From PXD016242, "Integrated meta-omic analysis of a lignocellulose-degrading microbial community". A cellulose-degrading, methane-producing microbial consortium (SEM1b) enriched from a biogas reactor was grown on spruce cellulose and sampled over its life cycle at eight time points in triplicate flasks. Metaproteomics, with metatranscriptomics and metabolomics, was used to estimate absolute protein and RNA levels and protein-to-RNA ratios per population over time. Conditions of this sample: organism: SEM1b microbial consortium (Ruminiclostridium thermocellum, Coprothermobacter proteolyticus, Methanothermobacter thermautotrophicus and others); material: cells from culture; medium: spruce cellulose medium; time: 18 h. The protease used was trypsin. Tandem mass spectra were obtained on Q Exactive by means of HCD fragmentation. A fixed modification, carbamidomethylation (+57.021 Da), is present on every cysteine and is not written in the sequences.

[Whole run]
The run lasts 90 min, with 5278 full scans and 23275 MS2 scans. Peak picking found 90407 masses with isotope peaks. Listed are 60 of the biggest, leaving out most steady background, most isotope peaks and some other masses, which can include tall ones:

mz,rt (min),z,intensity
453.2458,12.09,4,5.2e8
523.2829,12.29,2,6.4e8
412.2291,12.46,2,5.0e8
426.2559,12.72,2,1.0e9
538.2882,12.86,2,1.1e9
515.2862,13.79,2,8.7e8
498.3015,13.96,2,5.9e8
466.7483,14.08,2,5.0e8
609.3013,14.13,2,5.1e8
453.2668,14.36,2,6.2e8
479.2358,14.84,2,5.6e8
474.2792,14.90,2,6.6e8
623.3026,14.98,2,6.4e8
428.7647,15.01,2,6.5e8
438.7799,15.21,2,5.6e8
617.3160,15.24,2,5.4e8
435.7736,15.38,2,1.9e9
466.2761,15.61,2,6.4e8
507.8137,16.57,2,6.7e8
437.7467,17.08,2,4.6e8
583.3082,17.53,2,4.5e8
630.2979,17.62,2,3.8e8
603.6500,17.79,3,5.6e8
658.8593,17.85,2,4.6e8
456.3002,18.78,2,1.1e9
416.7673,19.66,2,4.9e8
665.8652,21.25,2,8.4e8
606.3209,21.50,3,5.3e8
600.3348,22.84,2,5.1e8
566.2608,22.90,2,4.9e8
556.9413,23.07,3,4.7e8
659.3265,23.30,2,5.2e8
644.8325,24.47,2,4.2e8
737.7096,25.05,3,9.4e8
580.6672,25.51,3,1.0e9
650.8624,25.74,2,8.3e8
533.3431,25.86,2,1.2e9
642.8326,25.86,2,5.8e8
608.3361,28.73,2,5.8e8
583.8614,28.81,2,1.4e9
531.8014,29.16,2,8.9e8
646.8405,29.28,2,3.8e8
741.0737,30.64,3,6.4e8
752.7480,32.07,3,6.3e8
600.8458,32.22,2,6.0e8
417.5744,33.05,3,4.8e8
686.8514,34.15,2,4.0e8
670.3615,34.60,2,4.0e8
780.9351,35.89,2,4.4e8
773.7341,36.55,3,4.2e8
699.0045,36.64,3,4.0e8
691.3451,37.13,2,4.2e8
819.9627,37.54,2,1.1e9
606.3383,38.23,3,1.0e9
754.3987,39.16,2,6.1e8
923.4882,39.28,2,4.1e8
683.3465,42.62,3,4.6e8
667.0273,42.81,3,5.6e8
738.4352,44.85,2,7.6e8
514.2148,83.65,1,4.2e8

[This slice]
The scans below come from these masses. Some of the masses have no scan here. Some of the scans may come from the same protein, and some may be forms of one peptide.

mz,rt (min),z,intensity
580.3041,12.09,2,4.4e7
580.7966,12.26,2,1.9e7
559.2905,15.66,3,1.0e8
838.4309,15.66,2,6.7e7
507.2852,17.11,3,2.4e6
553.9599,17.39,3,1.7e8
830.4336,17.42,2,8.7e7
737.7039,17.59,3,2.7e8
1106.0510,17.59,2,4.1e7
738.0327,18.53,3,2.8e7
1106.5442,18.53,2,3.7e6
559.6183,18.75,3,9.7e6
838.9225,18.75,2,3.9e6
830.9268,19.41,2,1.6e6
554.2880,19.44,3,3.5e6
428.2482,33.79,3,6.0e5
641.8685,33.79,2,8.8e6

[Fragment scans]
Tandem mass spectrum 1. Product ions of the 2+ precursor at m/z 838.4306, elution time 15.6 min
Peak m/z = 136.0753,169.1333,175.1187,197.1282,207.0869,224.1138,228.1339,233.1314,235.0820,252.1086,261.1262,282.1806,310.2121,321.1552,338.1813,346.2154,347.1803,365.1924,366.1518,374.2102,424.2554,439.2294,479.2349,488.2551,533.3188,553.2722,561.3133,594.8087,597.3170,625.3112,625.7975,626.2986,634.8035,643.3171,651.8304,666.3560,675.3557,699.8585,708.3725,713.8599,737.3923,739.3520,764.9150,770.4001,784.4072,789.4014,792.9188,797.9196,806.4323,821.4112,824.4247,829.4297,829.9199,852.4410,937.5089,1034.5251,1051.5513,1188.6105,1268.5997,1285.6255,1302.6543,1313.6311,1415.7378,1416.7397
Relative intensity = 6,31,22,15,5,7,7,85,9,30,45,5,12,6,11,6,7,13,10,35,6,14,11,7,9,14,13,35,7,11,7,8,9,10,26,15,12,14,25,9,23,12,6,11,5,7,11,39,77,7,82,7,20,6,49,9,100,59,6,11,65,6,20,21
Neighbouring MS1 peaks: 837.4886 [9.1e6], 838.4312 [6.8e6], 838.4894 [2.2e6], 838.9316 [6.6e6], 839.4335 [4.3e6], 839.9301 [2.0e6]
Putative IDs: {"M[+15.9949]IINHNISALNTYR": "confident"}
Protein: Flagellin (fla, L7VMT1, Thermoclostridium stercorarium)
Ion assignments:
m/z 175.1187: y1
m/z 338.1813: y2
m/z 439.2294: y3
m/z 553.2722: y4
m/z 666.3560: y5
m/z 737.3923: y6
m/z 824.4247: y7
m/z 937.5089: y8
m/z 1051.5513: y9
m/z 1188.6105: y10
m/z 594.8087: y10++
m/z 1302.6543: y11
m/z 651.8304: y11++
m/z 1415.7378: y12
m/z 708.3725: y12++
m/z 764.9150: y13++
m/z 261.1262: b2
m/z 374.2102: b3
m/z 488.2551: b4
m/z 625.3112: b5
m/z 739.3520: b6
m/z 852.4410: b7
m/z 321.1552: y2-NH3
m/z 1034.5251: y9-NH3
m/z 1285.6255: y11-NH3
m/z 643.3171: y11-NH3++
m/z 699.8585: y12-NH3++
m/z 197.1282: b2-CH4SO
m/z 310.2121: b3-CH4SO
m/z 424.2554: b4-CH4SO
m/z 561.3133: b5-CH4SO
m/z 675.3557: b6-CH4SO
m/z 233.1314: a2
m/z 346.2154: a3
m/z 597.3170: a5
m/z 806.4323: precursor-CH4SO++
m/z 829.4297: precursor-H2O++
m/z 829.9199: precursor-NH3++
m/z 224.1138: internal NH-CO
m/z 228.1339: internal IN
m/z 252.1086: internal NH
m/z 365.1924: internal INH
m/z 366.1518: internal NHN
m/z 479.2349: internal INHN
m/z 136.0753: imm Y
m/z 1416.7397: y12 isotope

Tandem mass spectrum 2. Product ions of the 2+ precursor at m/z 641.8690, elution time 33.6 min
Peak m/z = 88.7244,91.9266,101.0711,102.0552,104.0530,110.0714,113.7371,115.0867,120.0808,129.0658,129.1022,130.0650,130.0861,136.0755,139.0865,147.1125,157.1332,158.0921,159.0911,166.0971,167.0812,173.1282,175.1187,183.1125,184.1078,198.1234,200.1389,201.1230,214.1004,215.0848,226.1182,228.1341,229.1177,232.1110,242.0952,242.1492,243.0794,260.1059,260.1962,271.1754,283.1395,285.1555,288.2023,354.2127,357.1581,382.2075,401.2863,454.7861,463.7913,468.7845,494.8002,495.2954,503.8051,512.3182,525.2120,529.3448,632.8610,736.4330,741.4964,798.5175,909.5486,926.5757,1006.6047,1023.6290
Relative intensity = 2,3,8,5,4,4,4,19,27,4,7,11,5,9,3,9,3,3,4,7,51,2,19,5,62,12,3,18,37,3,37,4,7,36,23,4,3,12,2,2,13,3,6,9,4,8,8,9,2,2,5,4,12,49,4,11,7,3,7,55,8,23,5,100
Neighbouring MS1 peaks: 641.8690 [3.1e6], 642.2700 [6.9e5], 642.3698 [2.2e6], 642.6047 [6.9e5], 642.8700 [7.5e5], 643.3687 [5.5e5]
Putative IDs: {"QMPQGVLQLLR": "confident"}
Protein: Flagellin (fla, L7VMT1, Thermoclostridium stercorarium)
Ion assignments:
m/z 175.1187: y1
m/z 288.2023: y2
m/z 401.2863: y3
m/z 529.3448: y4
m/z 741.4964: y6
m/z 798.5175: y7
m/z 926.5757: y8
m/z 463.7913: y8++
m/z 1023.6290: y9
m/z 512.3182: y9++
m/z 260.1059: b2
m/z 357.1581: b3
m/z 158.0921: y1-NH3
m/z 271.1754: y2-NH3
m/z 909.5486: y8-NH3
m/z 1006.6047: y9-NH3
m/z 503.8051: y9-NH3++
m/z 242.0952: b2-H2O
m/z 243.0794: b2-NH3
m/z 525.2120: b5-NH3
m/z 101.0711: a1
m/z 232.1110: a2
m/z 632.8610: precursor-H2O++
m/z 198.1234: internal PQ-CO
m/z 226.1182: internal PQ
m/z 242.1492: internal LQ
m/z 283.1395: internal PQG
m/z 285.1555: internal QGV
m/z 382.2075: internal PQGV
m/z 495.2954: internal PQGVL
m/z 104.0530: imm M

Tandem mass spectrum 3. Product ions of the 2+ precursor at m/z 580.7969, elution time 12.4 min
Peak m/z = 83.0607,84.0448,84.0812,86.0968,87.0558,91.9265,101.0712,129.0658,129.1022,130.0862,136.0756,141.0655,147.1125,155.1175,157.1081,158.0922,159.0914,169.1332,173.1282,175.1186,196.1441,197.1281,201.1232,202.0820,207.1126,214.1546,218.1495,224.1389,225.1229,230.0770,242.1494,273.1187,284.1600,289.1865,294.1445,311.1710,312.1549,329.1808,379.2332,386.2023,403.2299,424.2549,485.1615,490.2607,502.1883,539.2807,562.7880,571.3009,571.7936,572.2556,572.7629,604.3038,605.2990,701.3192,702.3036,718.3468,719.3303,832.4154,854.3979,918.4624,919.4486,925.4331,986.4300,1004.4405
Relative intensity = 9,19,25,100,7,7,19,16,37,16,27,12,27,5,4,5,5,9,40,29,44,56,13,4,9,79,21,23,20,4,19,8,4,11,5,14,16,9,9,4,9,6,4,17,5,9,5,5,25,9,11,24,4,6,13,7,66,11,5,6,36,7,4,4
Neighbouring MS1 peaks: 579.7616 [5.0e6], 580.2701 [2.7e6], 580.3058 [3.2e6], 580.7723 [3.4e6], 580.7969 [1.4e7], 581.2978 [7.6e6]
Putative IDs: {"QLSLN[+0.9840]NSNAAK": "leaning", "QLSLNN[+0.9840]SNAAK": "doubtful"}
Protein: Flagellin (fla, L7VMT1, Thermoclostridium stercorarium)
Ion assignments for the first candidate:
m/z 147.1125: y1
m/z 218.1495: y2
m/z 289.1865: y3
m/z 403.2299: y4
m/z 490.2607: y5
m/z 604.3038: y6
m/z 719.3303: y7
m/z 832.4154: y8
m/z 919.4486: y9
m/z 242.1494: b2
m/z 329.1808: b3
m/z 129.1022: y1-H2O
m/z 130.0862: y1-NH3
m/z 201.1232: y2-NH3
m/z 386.2023: y4-NH3
m/z 294.1445: y6-NH3++
m/z 701.3192: y7-H2O
m/z 702.3036: y7-NH3
m/z 224.1389: b2-H2O
m/z 225.1229: b2-NH3
m/z 311.1710: b3-H2O
m/z 312.1549: b3-NH3
m/z 424.2549: b4-H2O
m/z 539.2807: b5-H2O
m/z 854.3979: b8-H2O
m/z 925.4331: b9-H2O
m/z 101.0712: a1
m/z 214.1546: a2
m/z 571.7936: precursor-H2O++
m/z 202.0820: internal NS
m/z 230.0770: internal N[+0.9840]N
m/z 273.1187: internal SNA
m/z 84.0448: imm Q-NH3
m/z 84.0812: imm K-NH3
m/z 86.0968: imm L/I
m/z 87.0558: imm N

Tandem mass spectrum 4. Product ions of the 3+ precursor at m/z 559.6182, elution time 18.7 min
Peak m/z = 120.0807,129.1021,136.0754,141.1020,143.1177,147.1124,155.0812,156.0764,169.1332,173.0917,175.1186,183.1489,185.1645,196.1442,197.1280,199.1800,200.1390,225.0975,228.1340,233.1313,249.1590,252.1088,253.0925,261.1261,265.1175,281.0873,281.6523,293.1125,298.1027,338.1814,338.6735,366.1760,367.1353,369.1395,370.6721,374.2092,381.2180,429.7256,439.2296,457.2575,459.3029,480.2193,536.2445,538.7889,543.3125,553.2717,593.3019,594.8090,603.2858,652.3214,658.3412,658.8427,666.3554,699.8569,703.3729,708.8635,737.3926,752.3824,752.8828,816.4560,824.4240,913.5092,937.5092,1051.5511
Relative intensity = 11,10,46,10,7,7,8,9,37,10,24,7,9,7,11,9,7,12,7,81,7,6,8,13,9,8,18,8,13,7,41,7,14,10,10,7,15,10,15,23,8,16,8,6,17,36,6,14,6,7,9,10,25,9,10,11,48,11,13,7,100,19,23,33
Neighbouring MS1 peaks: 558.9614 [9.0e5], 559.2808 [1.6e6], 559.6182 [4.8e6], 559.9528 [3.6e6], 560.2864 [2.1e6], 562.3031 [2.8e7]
Compared with scan 1, this peptide measures about 0.99 Da heavier. Shared peaks include that scan's y3, y4, y5, y6, y7, y8, y9 and y10++. Moved by the same mass, divided by the ion's charge: that scan's y11++ to 652.3214, y12++ to 708.8635.
Putative IDs: {"M[+15.9949]IIN[+0.9840]HNISALNTYR": "confident"}
Protein: Flagellin (fla, L7VMT1, Thermoclostridium stercorarium)
Ion assignments:
m/z 175.1186: y1
m/z 338.1814: y2
m/z 439.2296: y3
m/z 553.2717: y4
m/z 666.3554: y5
m/z 737.3926: y6
m/z 824.4240: y7
m/z 937.5092: y8
m/z 1051.5511: y9
m/z 594.8090: y10++
m/z 652.3214: y11++
m/z 708.8635: y12++
m/z 261.1261: b2
m/z 374.2092: b3
m/z 370.6721: b6++
m/z 536.2445: y4-NH3
m/z 699.8569: y12-H2O++
m/z 197.1280: b2-CH4SO
m/z 233.1313: a2
m/z 200.1390: internal NI-CO
m/z 225.0975: internal N[+0.9840]H-CO
m/z 228.1340: internal NI
m/z 252.1088: internal HN
m/z 253.0925: internal N[+0.9840]H
m/z 265.1175: internal TY
m/z 366.1760: internal IN[+0.9840]H
m/z 367.1353: internal N[+0.9840]HN
m/z 480.2193: internal IN[+0.9840]HN
m/z 136.0754: imm Y

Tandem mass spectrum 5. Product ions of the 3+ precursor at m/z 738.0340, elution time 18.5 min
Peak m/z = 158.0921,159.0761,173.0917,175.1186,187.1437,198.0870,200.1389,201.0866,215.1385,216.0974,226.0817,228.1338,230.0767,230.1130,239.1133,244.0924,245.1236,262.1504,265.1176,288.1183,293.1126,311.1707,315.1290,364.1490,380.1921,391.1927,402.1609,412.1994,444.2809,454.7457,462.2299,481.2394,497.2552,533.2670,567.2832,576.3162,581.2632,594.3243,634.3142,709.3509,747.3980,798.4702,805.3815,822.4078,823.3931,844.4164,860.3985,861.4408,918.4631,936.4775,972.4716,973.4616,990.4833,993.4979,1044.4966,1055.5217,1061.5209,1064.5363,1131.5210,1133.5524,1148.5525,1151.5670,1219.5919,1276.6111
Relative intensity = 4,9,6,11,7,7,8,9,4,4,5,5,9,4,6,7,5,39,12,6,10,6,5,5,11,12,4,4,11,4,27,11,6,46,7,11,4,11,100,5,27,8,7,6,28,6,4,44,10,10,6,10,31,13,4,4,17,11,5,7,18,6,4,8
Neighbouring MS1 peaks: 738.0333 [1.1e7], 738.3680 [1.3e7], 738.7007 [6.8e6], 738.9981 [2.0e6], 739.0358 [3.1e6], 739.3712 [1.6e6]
Putative IDs: {"LEHTIN[+0.9840]NLGASAENLTAAESR": "fairly confident", "LEHTINN[+0.9840]LGASAENLTAAESR": "doubtful"}
Protein: Flagellin (fla, L7VMT1, Thermoclostridium stercorarium)
Ion assignments for the first candidate:
m/z 175.1186: y1
m/z 262.1504: y2
m/z 391.1927: y3
m/z 462.2299: y4
m/z 533.2670: y5
m/z 634.3142: y6
m/z 747.3980: y7
m/z 861.4408: y8
m/z 990.4833: y9
m/z 1061.5209: y10
m/z 1148.5525: y11
m/z 1219.5919: y12
m/z 1276.6111: y13
m/z 380.1921: b3
m/z 481.2394: b4
m/z 594.3243: b5
m/z 709.3509: b6
m/z 823.3931: b7
m/z 412.1994: b7++
m/z 936.4775: b8
m/z 993.4979: b9
m/z 497.2552: b9++
m/z 1064.5363: b10
m/z 1151.5670: b11
m/z 158.0921: y1-NH3
m/z 245.1236: y2-NH3
m/z 844.4164: y8-NH3
m/z 972.4716: y9-H2O
m/z 973.4616: y9-NH3
m/z 1044.4966: y10-NH3
m/z 1131.5210: y11-NH3
m/z 576.3162: b5-H2O
m/z 805.3815: b7-H2O
m/z 918.4631: b8-H2O
m/z 1133.5524: b11-H2O
m/z 567.2832: b11-H2O++
m/z 215.1385: a2
m/z 159.0761: internal AS
m/z 173.0917: internal TA
m/z 198.0870: internal GAS-H2O
m/z 200.1389: internal NL-CO
m/z 201.0866: internal AE
m/z 216.0974: internal GAS
m/z 226.0817: internal EN-H2O
m/z 228.1338: internal NL
m/z 230.0767: internal N[+0.9840]N
m/z 230.1130: internal ASA
m/z 239.1133: internal HT
m/z 244.0924: internal EN
m/z 288.1183: internal SAE
m/z 315.1290: internal AEN
m/z 402.1609: internal SAEN

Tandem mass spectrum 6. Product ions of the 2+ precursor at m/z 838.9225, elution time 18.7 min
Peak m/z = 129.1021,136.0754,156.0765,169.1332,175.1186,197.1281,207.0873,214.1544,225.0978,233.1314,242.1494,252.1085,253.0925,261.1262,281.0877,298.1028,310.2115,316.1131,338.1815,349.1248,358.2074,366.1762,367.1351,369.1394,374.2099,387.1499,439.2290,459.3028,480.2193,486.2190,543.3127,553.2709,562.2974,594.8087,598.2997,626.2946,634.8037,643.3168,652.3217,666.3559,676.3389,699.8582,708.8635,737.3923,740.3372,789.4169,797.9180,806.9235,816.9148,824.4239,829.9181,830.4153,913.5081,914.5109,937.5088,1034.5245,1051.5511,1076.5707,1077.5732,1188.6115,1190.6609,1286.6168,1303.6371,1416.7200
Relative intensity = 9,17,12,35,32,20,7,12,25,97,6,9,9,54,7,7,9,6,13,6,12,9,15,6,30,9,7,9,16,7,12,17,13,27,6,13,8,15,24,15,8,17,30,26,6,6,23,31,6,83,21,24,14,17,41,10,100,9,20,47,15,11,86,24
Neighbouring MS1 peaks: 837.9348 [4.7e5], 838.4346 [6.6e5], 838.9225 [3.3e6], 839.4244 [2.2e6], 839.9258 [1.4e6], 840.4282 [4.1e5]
Same neutral mass as scan 4, at another charge and at about the same time. Shared peaks include scan 4's y5, y6, y7, y8, y9, y10++, y11++ and y12++.
Putative IDs: {"M[+15.9949]IIN[+0.9840]HNISALNTYR": "confident"}
Protein: Flagellin (fla, L7VMT1, Thermoclostridium stercorarium)
Ion assignments:
m/z 175.1186: y1
m/z 338.1815: y2
m/z 439.2290: y3
m/z 553.2709: y4
m/z 666.3559: y5
m/z 737.3923: y6
m/z 824.4239: y7
m/z 937.5088: y8
m/z 1051.5511: y9
m/z 1188.6115: y10
m/z 594.8087: y10++
m/z 1303.6371: y11
m/z 652.3217: y11++
m/z 1416.7200: y12
m/z 708.8635: y12++
m/z 261.1262: b2
m/z 374.2099: b3
m/z 626.2946: b5
m/z 740.3372: b6
m/z 1034.5245: y9-NH3
m/z 1286.6168: y11-NH3
m/z 643.3168: y11-H2O++
m/z 699.8582: y12-H2O++
m/z 197.1281: b2-CH4SO
m/z 310.2115: b3-CH4SO
m/z 562.2974: b5-CH4SO
m/z 676.3389: b6-CH4SO
m/z 233.1314: a2
m/z 598.2997: a5
m/z 806.9235: precursor-CH4SO++
m/z 829.9181: precursor-H2O++
m/z 830.4153: precursor-NH3++
m/z 225.0978: internal N[+0.9840]H-CO
m/z 252.1085: internal HN
m/z 253.0925: internal N[+0.9840]H
m/z 366.1762: internal IN[+0.9840]H
m/z 367.1351: internal N[+0.9840]HN
m/z 480.2193: internal IN[+0.9840]HN
m/z 136.0754: imm Y

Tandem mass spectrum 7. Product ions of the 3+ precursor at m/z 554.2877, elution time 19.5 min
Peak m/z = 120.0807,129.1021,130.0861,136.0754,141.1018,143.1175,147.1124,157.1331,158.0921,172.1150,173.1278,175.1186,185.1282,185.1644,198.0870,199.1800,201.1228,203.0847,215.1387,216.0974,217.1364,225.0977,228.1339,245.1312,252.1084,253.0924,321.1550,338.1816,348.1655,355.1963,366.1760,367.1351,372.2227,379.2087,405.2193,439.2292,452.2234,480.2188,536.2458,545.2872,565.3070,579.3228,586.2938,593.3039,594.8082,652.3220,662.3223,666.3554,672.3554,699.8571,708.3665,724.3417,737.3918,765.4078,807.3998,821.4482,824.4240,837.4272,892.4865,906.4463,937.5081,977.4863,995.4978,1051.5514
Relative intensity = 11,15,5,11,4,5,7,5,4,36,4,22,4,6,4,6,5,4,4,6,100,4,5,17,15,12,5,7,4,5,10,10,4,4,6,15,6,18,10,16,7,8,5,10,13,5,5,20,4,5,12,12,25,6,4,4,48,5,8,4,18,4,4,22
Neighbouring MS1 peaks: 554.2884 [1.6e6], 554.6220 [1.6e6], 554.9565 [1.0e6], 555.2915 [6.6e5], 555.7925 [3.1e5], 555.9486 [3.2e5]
Relative to scan 6, the neutral mass is about 15.99 Da lighter. The peaks in common include that scan's y3, y5, y6, y7, y8, y9, y10++ and y11++. Moved by the same mass: scan 6's b2 to 245.1312, b6 to 724.3417.
Putative IDs: {"MIIN[+0.9840]HNISALNTYR": "confident"}
Protein: Flagellin (fla, L7VMT1, Thermoclostridium stercorarium)
Ion assignments:
m/z 175.1186: y1
m/z 338.1816: y2
m/z 439.2292: y3
m/z 666.3554: y5
m/z 737.3918: y6
m/z 824.4240: y7
m/z 937.5081: y8
m/z 1051.5514: y9
m/z 594.8082: y10++
m/z 652.3220: y11++
m/z 765.4078: y13++
m/z 245.1312: b2
m/z 724.3417: b6
m/z 837.4272: b7
m/z 995.4978: b9
m/z 158.0921: y1-NH3
m/z 321.1550: y2-NH3
m/z 536.2458: y4-NH3
m/z 807.3998: y7-NH3
m/z 586.2938: y10-NH3++
m/z 699.8571: y12-H2O++
m/z 906.4463: b8-H2O
m/z 977.4863: b9-H2O
m/z 217.1364: a2
m/z 157.1331: internal AL-CO
m/z 173.1278: internal IS-CO
m/z 185.1282: internal AL
m/z 198.0870: internal NT-H2O
m/z 201.1228: internal IS
m/z 216.0974: internal NT
m/z 225.0977: internal N[+0.9840]H-CO
m/z 228.1339: internal NI
m/z 252.1084: internal HN
m/z 253.0924: internal N[+0.9840]H
m/z 366.1760: internal IN[+0.9840]H
m/z 367.1351: internal N[+0.9840]HN
m/z 452.2234: internal HNIS
m/z 480.2188: internal IN[+0.9840]HN
m/z 136.0754: imm Y

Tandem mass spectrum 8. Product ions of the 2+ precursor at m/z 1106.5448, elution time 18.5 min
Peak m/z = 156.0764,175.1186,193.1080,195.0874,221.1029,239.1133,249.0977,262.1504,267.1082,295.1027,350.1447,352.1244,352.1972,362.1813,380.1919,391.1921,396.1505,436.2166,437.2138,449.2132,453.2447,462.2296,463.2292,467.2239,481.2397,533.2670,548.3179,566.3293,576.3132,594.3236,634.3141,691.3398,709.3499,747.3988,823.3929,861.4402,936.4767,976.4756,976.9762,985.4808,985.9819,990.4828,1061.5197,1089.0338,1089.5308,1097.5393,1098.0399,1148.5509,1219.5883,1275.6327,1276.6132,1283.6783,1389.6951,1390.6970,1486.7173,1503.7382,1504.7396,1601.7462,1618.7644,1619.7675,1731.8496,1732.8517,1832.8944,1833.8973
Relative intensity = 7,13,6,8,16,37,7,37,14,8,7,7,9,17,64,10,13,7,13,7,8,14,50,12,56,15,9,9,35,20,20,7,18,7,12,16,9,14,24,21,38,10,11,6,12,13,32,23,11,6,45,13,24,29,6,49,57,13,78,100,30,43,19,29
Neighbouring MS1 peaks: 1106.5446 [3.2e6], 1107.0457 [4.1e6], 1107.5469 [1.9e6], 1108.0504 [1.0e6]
Same neutral mass as scan 5, in a different charge state and at about the same time. The peaks in common include scan 5's y6, y7, y8, y9, y10, y11, y12 and y13.
Putative IDs: {"LEHTIN[+0.9840]NLGASAENLTAAESR": "confident"}
Protein: Flagellin (fla, L7VMT1, Thermoclostridium stercorarium)
Ion assignments:
m/z 175.1186: y1
m/z 262.1504: y2
m/z 391.1921: y3
m/z 462.2296: y4
m/z 533.2670: y5
m/z 634.3141: y6
m/z 747.3988: y7
m/z 861.4402: y8
m/z 990.4828: y9
m/z 1061.5197: y10
m/z 1148.5509: y11
m/z 1219.5883: y12
m/z 1276.6132: y13
m/z 1389.6951: y14
m/z 1503.7382: y15
m/z 1618.7644: y16
m/z 1731.8496: y17
m/z 1832.8944: y18
m/z 985.4808: y19++
m/z 380.1919: b3
m/z 481.2397: b4
m/z 594.3236: b5
m/z 709.3499: b6
m/z 823.3929: b7
m/z 936.4767: b8
m/z 1486.7173: y15-NH3
m/z 1601.7462: y16-NH3
m/z 976.9762: y19-NH3++
m/z 362.1813: b3-H2O
m/z 463.2292: b4-H2O
m/z 576.3132: b5-H2O
m/z 691.3398: b6-H2O
m/z 976.4756: b9-NH3
m/z 1732.8517: b17-H2O
m/z 352.1972: a3
m/z 453.2447: a4
m/z 566.3293: a5
m/z 1097.5393: precursor-H2O++
m/z 1098.0399: precursor-NH3++
m/z 221.1029: internal HT-H2O
m/z 239.1133: internal HT
m/z 249.0977: internal EH-H2O
m/z 267.1082: internal EH
m/z 467.2239: internal HTIN[+0.9840]
m/z 985.9819: y19++ isotope
m/z 1390.6970: y14 isotope
m/z 1504.7396: y15 isotope
m/z 1619.7675: y16 isotope
m/z 1833.8973: y18 isotope

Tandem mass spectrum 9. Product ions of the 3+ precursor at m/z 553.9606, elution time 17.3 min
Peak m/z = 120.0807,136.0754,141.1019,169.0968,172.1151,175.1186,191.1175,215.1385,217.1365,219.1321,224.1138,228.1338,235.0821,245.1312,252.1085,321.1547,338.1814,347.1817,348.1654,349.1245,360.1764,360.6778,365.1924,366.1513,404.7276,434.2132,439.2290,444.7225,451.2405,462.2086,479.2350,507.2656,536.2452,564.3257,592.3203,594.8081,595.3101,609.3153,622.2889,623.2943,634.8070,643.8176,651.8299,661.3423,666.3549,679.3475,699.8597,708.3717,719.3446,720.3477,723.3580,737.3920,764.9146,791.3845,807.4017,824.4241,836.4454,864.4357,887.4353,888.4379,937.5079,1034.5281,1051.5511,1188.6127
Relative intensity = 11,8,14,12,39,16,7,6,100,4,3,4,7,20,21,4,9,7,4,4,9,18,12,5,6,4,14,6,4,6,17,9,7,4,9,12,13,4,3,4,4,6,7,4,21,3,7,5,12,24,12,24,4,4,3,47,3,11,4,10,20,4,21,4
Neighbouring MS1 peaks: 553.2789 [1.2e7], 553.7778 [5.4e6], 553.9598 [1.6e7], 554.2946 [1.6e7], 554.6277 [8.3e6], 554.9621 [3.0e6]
Against scan 7, the neutral mass is about 0.98 Da lighter. The peaks in common include that scan's y2, y3, y5, y6, y7, y8, y9 and y10++. Moved by the same mass, divided by the ion's charge: scan 7's b6 to 723.3580, b7 to 836.4454, y11++ to 651.8299, y13++ to 764.9146.
Putative IDs: {"MIINHNISALNTYR": "confident"}
Protein: Flagellin (fla, L7VMT1, Thermoclostridium stercorarium)
Ion assignments:
m/z 175.1186: y1
m/z 338.1814: y2
m/z 439.2290: y3
m/z 666.3549: y5
m/z 737.3920: y6
m/z 824.4241: y7
m/z 937.5079: y8
m/z 1051.5511: y9
m/z 1188.6127: y10
m/z 594.8081: y10++
m/z 651.8299: y11++
m/z 708.3717: y12++
m/z 764.9146: y13++
m/z 245.1312: b2
m/z 609.3153: b5
m/z 723.3580: b6
m/z 836.4454: b7
m/z 321.1547: y2-NH3
m/z 536.2452: y4-NH3
m/z 807.4017: y7-NH3
m/z 1034.5281: y9-NH3
m/z 699.8597: y12-NH3++
m/z 217.1365: a2
m/z 224.1138: internal NH-CO
m/z 228.1338: internal IN
m/z 252.1085: internal NH
m/z 365.1924: internal INH
m/z 366.1513: internal NHN
m/z 479.2350: internal INHN
m/z 136.0754: imm Y
m/z 595.3101: y10++ isotope

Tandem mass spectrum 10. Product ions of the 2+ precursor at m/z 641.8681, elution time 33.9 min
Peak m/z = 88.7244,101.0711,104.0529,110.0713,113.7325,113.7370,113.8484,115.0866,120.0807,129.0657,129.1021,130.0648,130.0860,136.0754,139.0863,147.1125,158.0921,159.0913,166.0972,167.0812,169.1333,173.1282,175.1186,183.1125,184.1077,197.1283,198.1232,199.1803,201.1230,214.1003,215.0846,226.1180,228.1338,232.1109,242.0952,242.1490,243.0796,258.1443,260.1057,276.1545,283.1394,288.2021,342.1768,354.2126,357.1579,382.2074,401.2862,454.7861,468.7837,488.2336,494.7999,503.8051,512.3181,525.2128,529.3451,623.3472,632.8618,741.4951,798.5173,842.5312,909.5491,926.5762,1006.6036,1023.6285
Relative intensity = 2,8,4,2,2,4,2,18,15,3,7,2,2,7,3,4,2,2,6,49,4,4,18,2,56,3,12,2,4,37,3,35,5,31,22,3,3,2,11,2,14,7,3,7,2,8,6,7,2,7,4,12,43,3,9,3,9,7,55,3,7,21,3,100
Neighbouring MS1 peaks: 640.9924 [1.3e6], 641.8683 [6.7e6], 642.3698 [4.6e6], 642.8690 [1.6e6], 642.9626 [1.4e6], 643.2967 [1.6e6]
The same precursor as scan 2 and at about the same time. Shared peaks include scan 2's y2, y3, y4, y6, y7, y8, y9 and y9++.
Putative IDs: {"QMPQGVLQLLR": "confident"}
Protein: Flagellin (fla, L7VMT1, Thermoclostridium stercorarium)
Ion assignments:
m/z 175.1186: y1
m/z 288.2021: y2
m/z 401.2862: y3
m/z 529.3451: y4
m/z 741.4951: y6
m/z 798.5173: y7
m/z 926.5762: y8
m/z 1023.6285: y9
m/z 512.3181: y9++
m/z 260.1057: b2
m/z 357.1579: b3
m/z 158.0921: y1-NH3
m/z 909.5491: y8-NH3
m/z 1006.6036: y9-NH3
m/z 503.8051: y9-NH3++
m/z 242.0952: b2-H2O
m/z 243.0796: b2-NH3
m/z 525.2128: b5-NH3
m/z 101.0711: a1
m/z 232.1109: a2
m/z 632.8618: precursor-H2O++
m/z 198.1232: internal PQ-CO
m/z 226.1180: internal PQ
m/z 242.1490: internal LQ
m/z 283.1394: internal PQG
m/z 382.2074: internal PQGV
m/z 623.3472: internal PQGVLQ
m/z 104.0529: imm M

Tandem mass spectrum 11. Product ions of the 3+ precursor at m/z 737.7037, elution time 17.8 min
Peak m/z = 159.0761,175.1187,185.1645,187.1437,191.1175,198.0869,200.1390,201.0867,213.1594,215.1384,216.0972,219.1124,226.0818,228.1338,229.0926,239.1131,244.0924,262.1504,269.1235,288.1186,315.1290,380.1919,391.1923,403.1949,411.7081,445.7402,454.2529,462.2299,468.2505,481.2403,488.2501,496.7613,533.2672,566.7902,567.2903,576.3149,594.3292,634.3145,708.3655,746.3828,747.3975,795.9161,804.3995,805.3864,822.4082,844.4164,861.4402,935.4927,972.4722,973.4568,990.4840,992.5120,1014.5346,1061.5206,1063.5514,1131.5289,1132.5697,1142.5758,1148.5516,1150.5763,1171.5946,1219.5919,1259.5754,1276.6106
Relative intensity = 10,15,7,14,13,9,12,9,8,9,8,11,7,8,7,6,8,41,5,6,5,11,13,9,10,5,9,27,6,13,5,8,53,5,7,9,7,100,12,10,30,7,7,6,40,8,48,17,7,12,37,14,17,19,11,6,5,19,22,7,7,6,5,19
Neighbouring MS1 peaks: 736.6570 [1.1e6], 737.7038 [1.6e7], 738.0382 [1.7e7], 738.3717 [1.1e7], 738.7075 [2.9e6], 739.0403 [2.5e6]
Relative to scan 8, the neutral mass is about 0.99 Da lighter. Recurring here: that scan's y6, y7, y8, y9, y10, y11, y12 and y13. Shifted by that mass: scan 8's b6 to 708.3655, b7 to 822.4082, b8 to 935.4927.
Putative IDs: {"LEHTINNLGASAENLTAAESR": "confident"}
Protein: Flagellin (fla, L7VMT1, Thermoclostridium stercorarium)
Ion assignments:
m/z 175.1187: y1
m/z 262.1504: y2
m/z 391.1923: y3
m/z 462.2299: y4
m/z 533.2672: y5
m/z 634.3145: y6
m/z 747.3975: y7
m/z 861.4402: y8
m/z 990.4840: y9
m/z 1061.5206: y10
m/z 1148.5516: y11
m/z 1219.5919: y12
m/z 1276.6106: y13
m/z 380.1919: b3
m/z 481.2403: b4
m/z 594.3292: b5
m/z 708.3655: b6
m/z 822.4082: b7
m/z 411.7081: b7++
m/z 935.4927: b8
m/z 468.2505: b8++
m/z 992.5120: b9
m/z 496.7613: b9++
m/z 1063.5514: b10
m/z 1150.5763: b11
m/z 844.4164: y8-NH3
m/z 972.4722: y9-H2O
m/z 973.4568: y9-NH3
m/z 1131.5289: y11-NH3
m/z 1259.5754: y13-NH3
m/z 576.3149: b5-H2O
m/z 804.3995: b7-H2O
m/z 805.3864: b7-NH3
m/z 403.1949: b7-NH3++
m/z 488.2501: b9-NH3++
m/z 1132.5697: b11-H2O
m/z 566.7902: b11-H2O++
m/z 215.1384: a2
m/z 159.0761: internal AS
m/z 198.0869: internal GAS-H2O
m/z 200.1390: internal IN-CO
m/z 201.0867: internal AE
m/z 216.0972: internal GAS
m/z 226.0818: internal EN-H2O
m/z 228.1338: internal IN
m/z 229.0926: internal NN
m/z 239.1131: internal HT
m/z 244.0924: internal EN
m/z 288.1186: internal SAE
m/z 315.1290: internal AEN
m/z 567.2903: b11-H2O++ isotope

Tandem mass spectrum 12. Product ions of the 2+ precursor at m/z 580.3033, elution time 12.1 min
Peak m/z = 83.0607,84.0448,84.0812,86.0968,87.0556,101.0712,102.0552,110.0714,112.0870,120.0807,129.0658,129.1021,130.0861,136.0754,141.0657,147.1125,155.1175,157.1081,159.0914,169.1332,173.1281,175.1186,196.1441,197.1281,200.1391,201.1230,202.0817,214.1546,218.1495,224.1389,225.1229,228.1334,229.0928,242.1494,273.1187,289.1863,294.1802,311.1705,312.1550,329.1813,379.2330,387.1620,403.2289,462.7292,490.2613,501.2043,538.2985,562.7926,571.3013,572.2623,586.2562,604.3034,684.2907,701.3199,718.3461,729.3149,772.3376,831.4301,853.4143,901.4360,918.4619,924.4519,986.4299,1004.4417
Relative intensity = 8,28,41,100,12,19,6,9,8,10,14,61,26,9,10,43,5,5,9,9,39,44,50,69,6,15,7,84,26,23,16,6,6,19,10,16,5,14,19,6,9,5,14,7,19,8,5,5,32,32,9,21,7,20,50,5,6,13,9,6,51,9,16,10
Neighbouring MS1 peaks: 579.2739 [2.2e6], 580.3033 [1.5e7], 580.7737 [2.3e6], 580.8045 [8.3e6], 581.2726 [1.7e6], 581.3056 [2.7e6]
Putative IDs: {"QLSLNNSNAAK": "fairly confident"}
Protein: Flagellin (fla, L7VMT1, Thermoclostridium stercorarium)
Ion assignments:
m/z 147.1125: y1
m/z 218.1495: y2
m/z 289.1863: y3
m/z 403.2289: y4
m/z 490.2613: y5
m/z 604.3034: y6
m/z 718.3461: y7
m/z 831.4301: y8
m/z 918.4619: y9
m/z 242.1494: b2
m/z 329.1813: b3
m/z 129.1021: y1-H2O
m/z 130.0861: y1-NH3
m/z 200.1391: y2-H2O
m/z 201.1230: y2-NH3
m/z 701.3199: y7-NH3
m/z 901.4360: y9-NH3
m/z 224.1389: b2-H2O
m/z 225.1229: b2-NH3
m/z 311.1705: b3-H2O
m/z 312.1550: b3-NH3
m/z 538.2985: b5-H2O
m/z 853.4143: b8-H2O
m/z 924.4519: b9-H2O
m/z 101.0712: a1
m/z 214.1546: a2
m/z 571.3013: precursor-H2O++
m/z 202.0817: internal NS
m/z 228.1334: internal LN
m/z 229.0928: internal NN
m/z 273.1187: internal SNA
m/z 387.1620: internal NSNA
m/z 84.0448: imm Q-NH3
m/z 84.0812: imm K-NH3
m/z 86.0968: imm L/I
m/z 87.0556: imm N
Probably co-isolated: RGENEWVDR/2 at m/z 580.77, with y1 175.1186, b5 586.2562, b6 772.3376, b8 986.4299, y8 1004.4417

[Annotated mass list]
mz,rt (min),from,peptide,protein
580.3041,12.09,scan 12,QLSLNNSNAAK,fla
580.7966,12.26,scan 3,QLSLN[+0.9840]NSNAAK (site uncertain),fla
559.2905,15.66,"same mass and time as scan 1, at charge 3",M[+15.9949]IINHNISALNTYR,fla
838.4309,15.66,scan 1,M[+15.9949]IINHNISALNTYR,fla
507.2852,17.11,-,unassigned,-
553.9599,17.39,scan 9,MIINHNISALNTYR,fla
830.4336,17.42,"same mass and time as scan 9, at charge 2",MIINHNISALNTYR,fla
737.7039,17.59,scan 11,LEHTINNLGASAENLTAAESR,fla
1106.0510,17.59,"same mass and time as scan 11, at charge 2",LEHTINNLGASAENLTAAESR,fla
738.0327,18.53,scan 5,LEHTIN[+0.9840]NLGASAENLTAAESR (site uncertain),fla
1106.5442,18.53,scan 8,LEHTIN[+0.9840]NLGASAENLTAAESR,fla
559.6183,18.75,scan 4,M[+15.9949]IIN[+0.9840]HNISALNTYR,fla
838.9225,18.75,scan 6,M[+15.9949]IIN[+0.9840]HNISALNTYR,fla
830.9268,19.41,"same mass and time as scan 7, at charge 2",MIIN[+0.9840]HNISALNTYR,fla
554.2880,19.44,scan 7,MIIN[+0.9840]HNISALNTYR,fla
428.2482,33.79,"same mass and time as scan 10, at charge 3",QMPQGVLQLLR,fla
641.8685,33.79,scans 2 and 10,QMPQGVLQLLR,fla

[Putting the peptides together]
- Scans 1, 2, 3, 4, 5, 6, 7, 8, 9, 10, 11 and 12: 4 peptides of Flagellin (fla, L7VMT1, Thermoclostridium stercorarium). These scans cover residues 1-25, 352-372 and 404-414 of its 414 residues.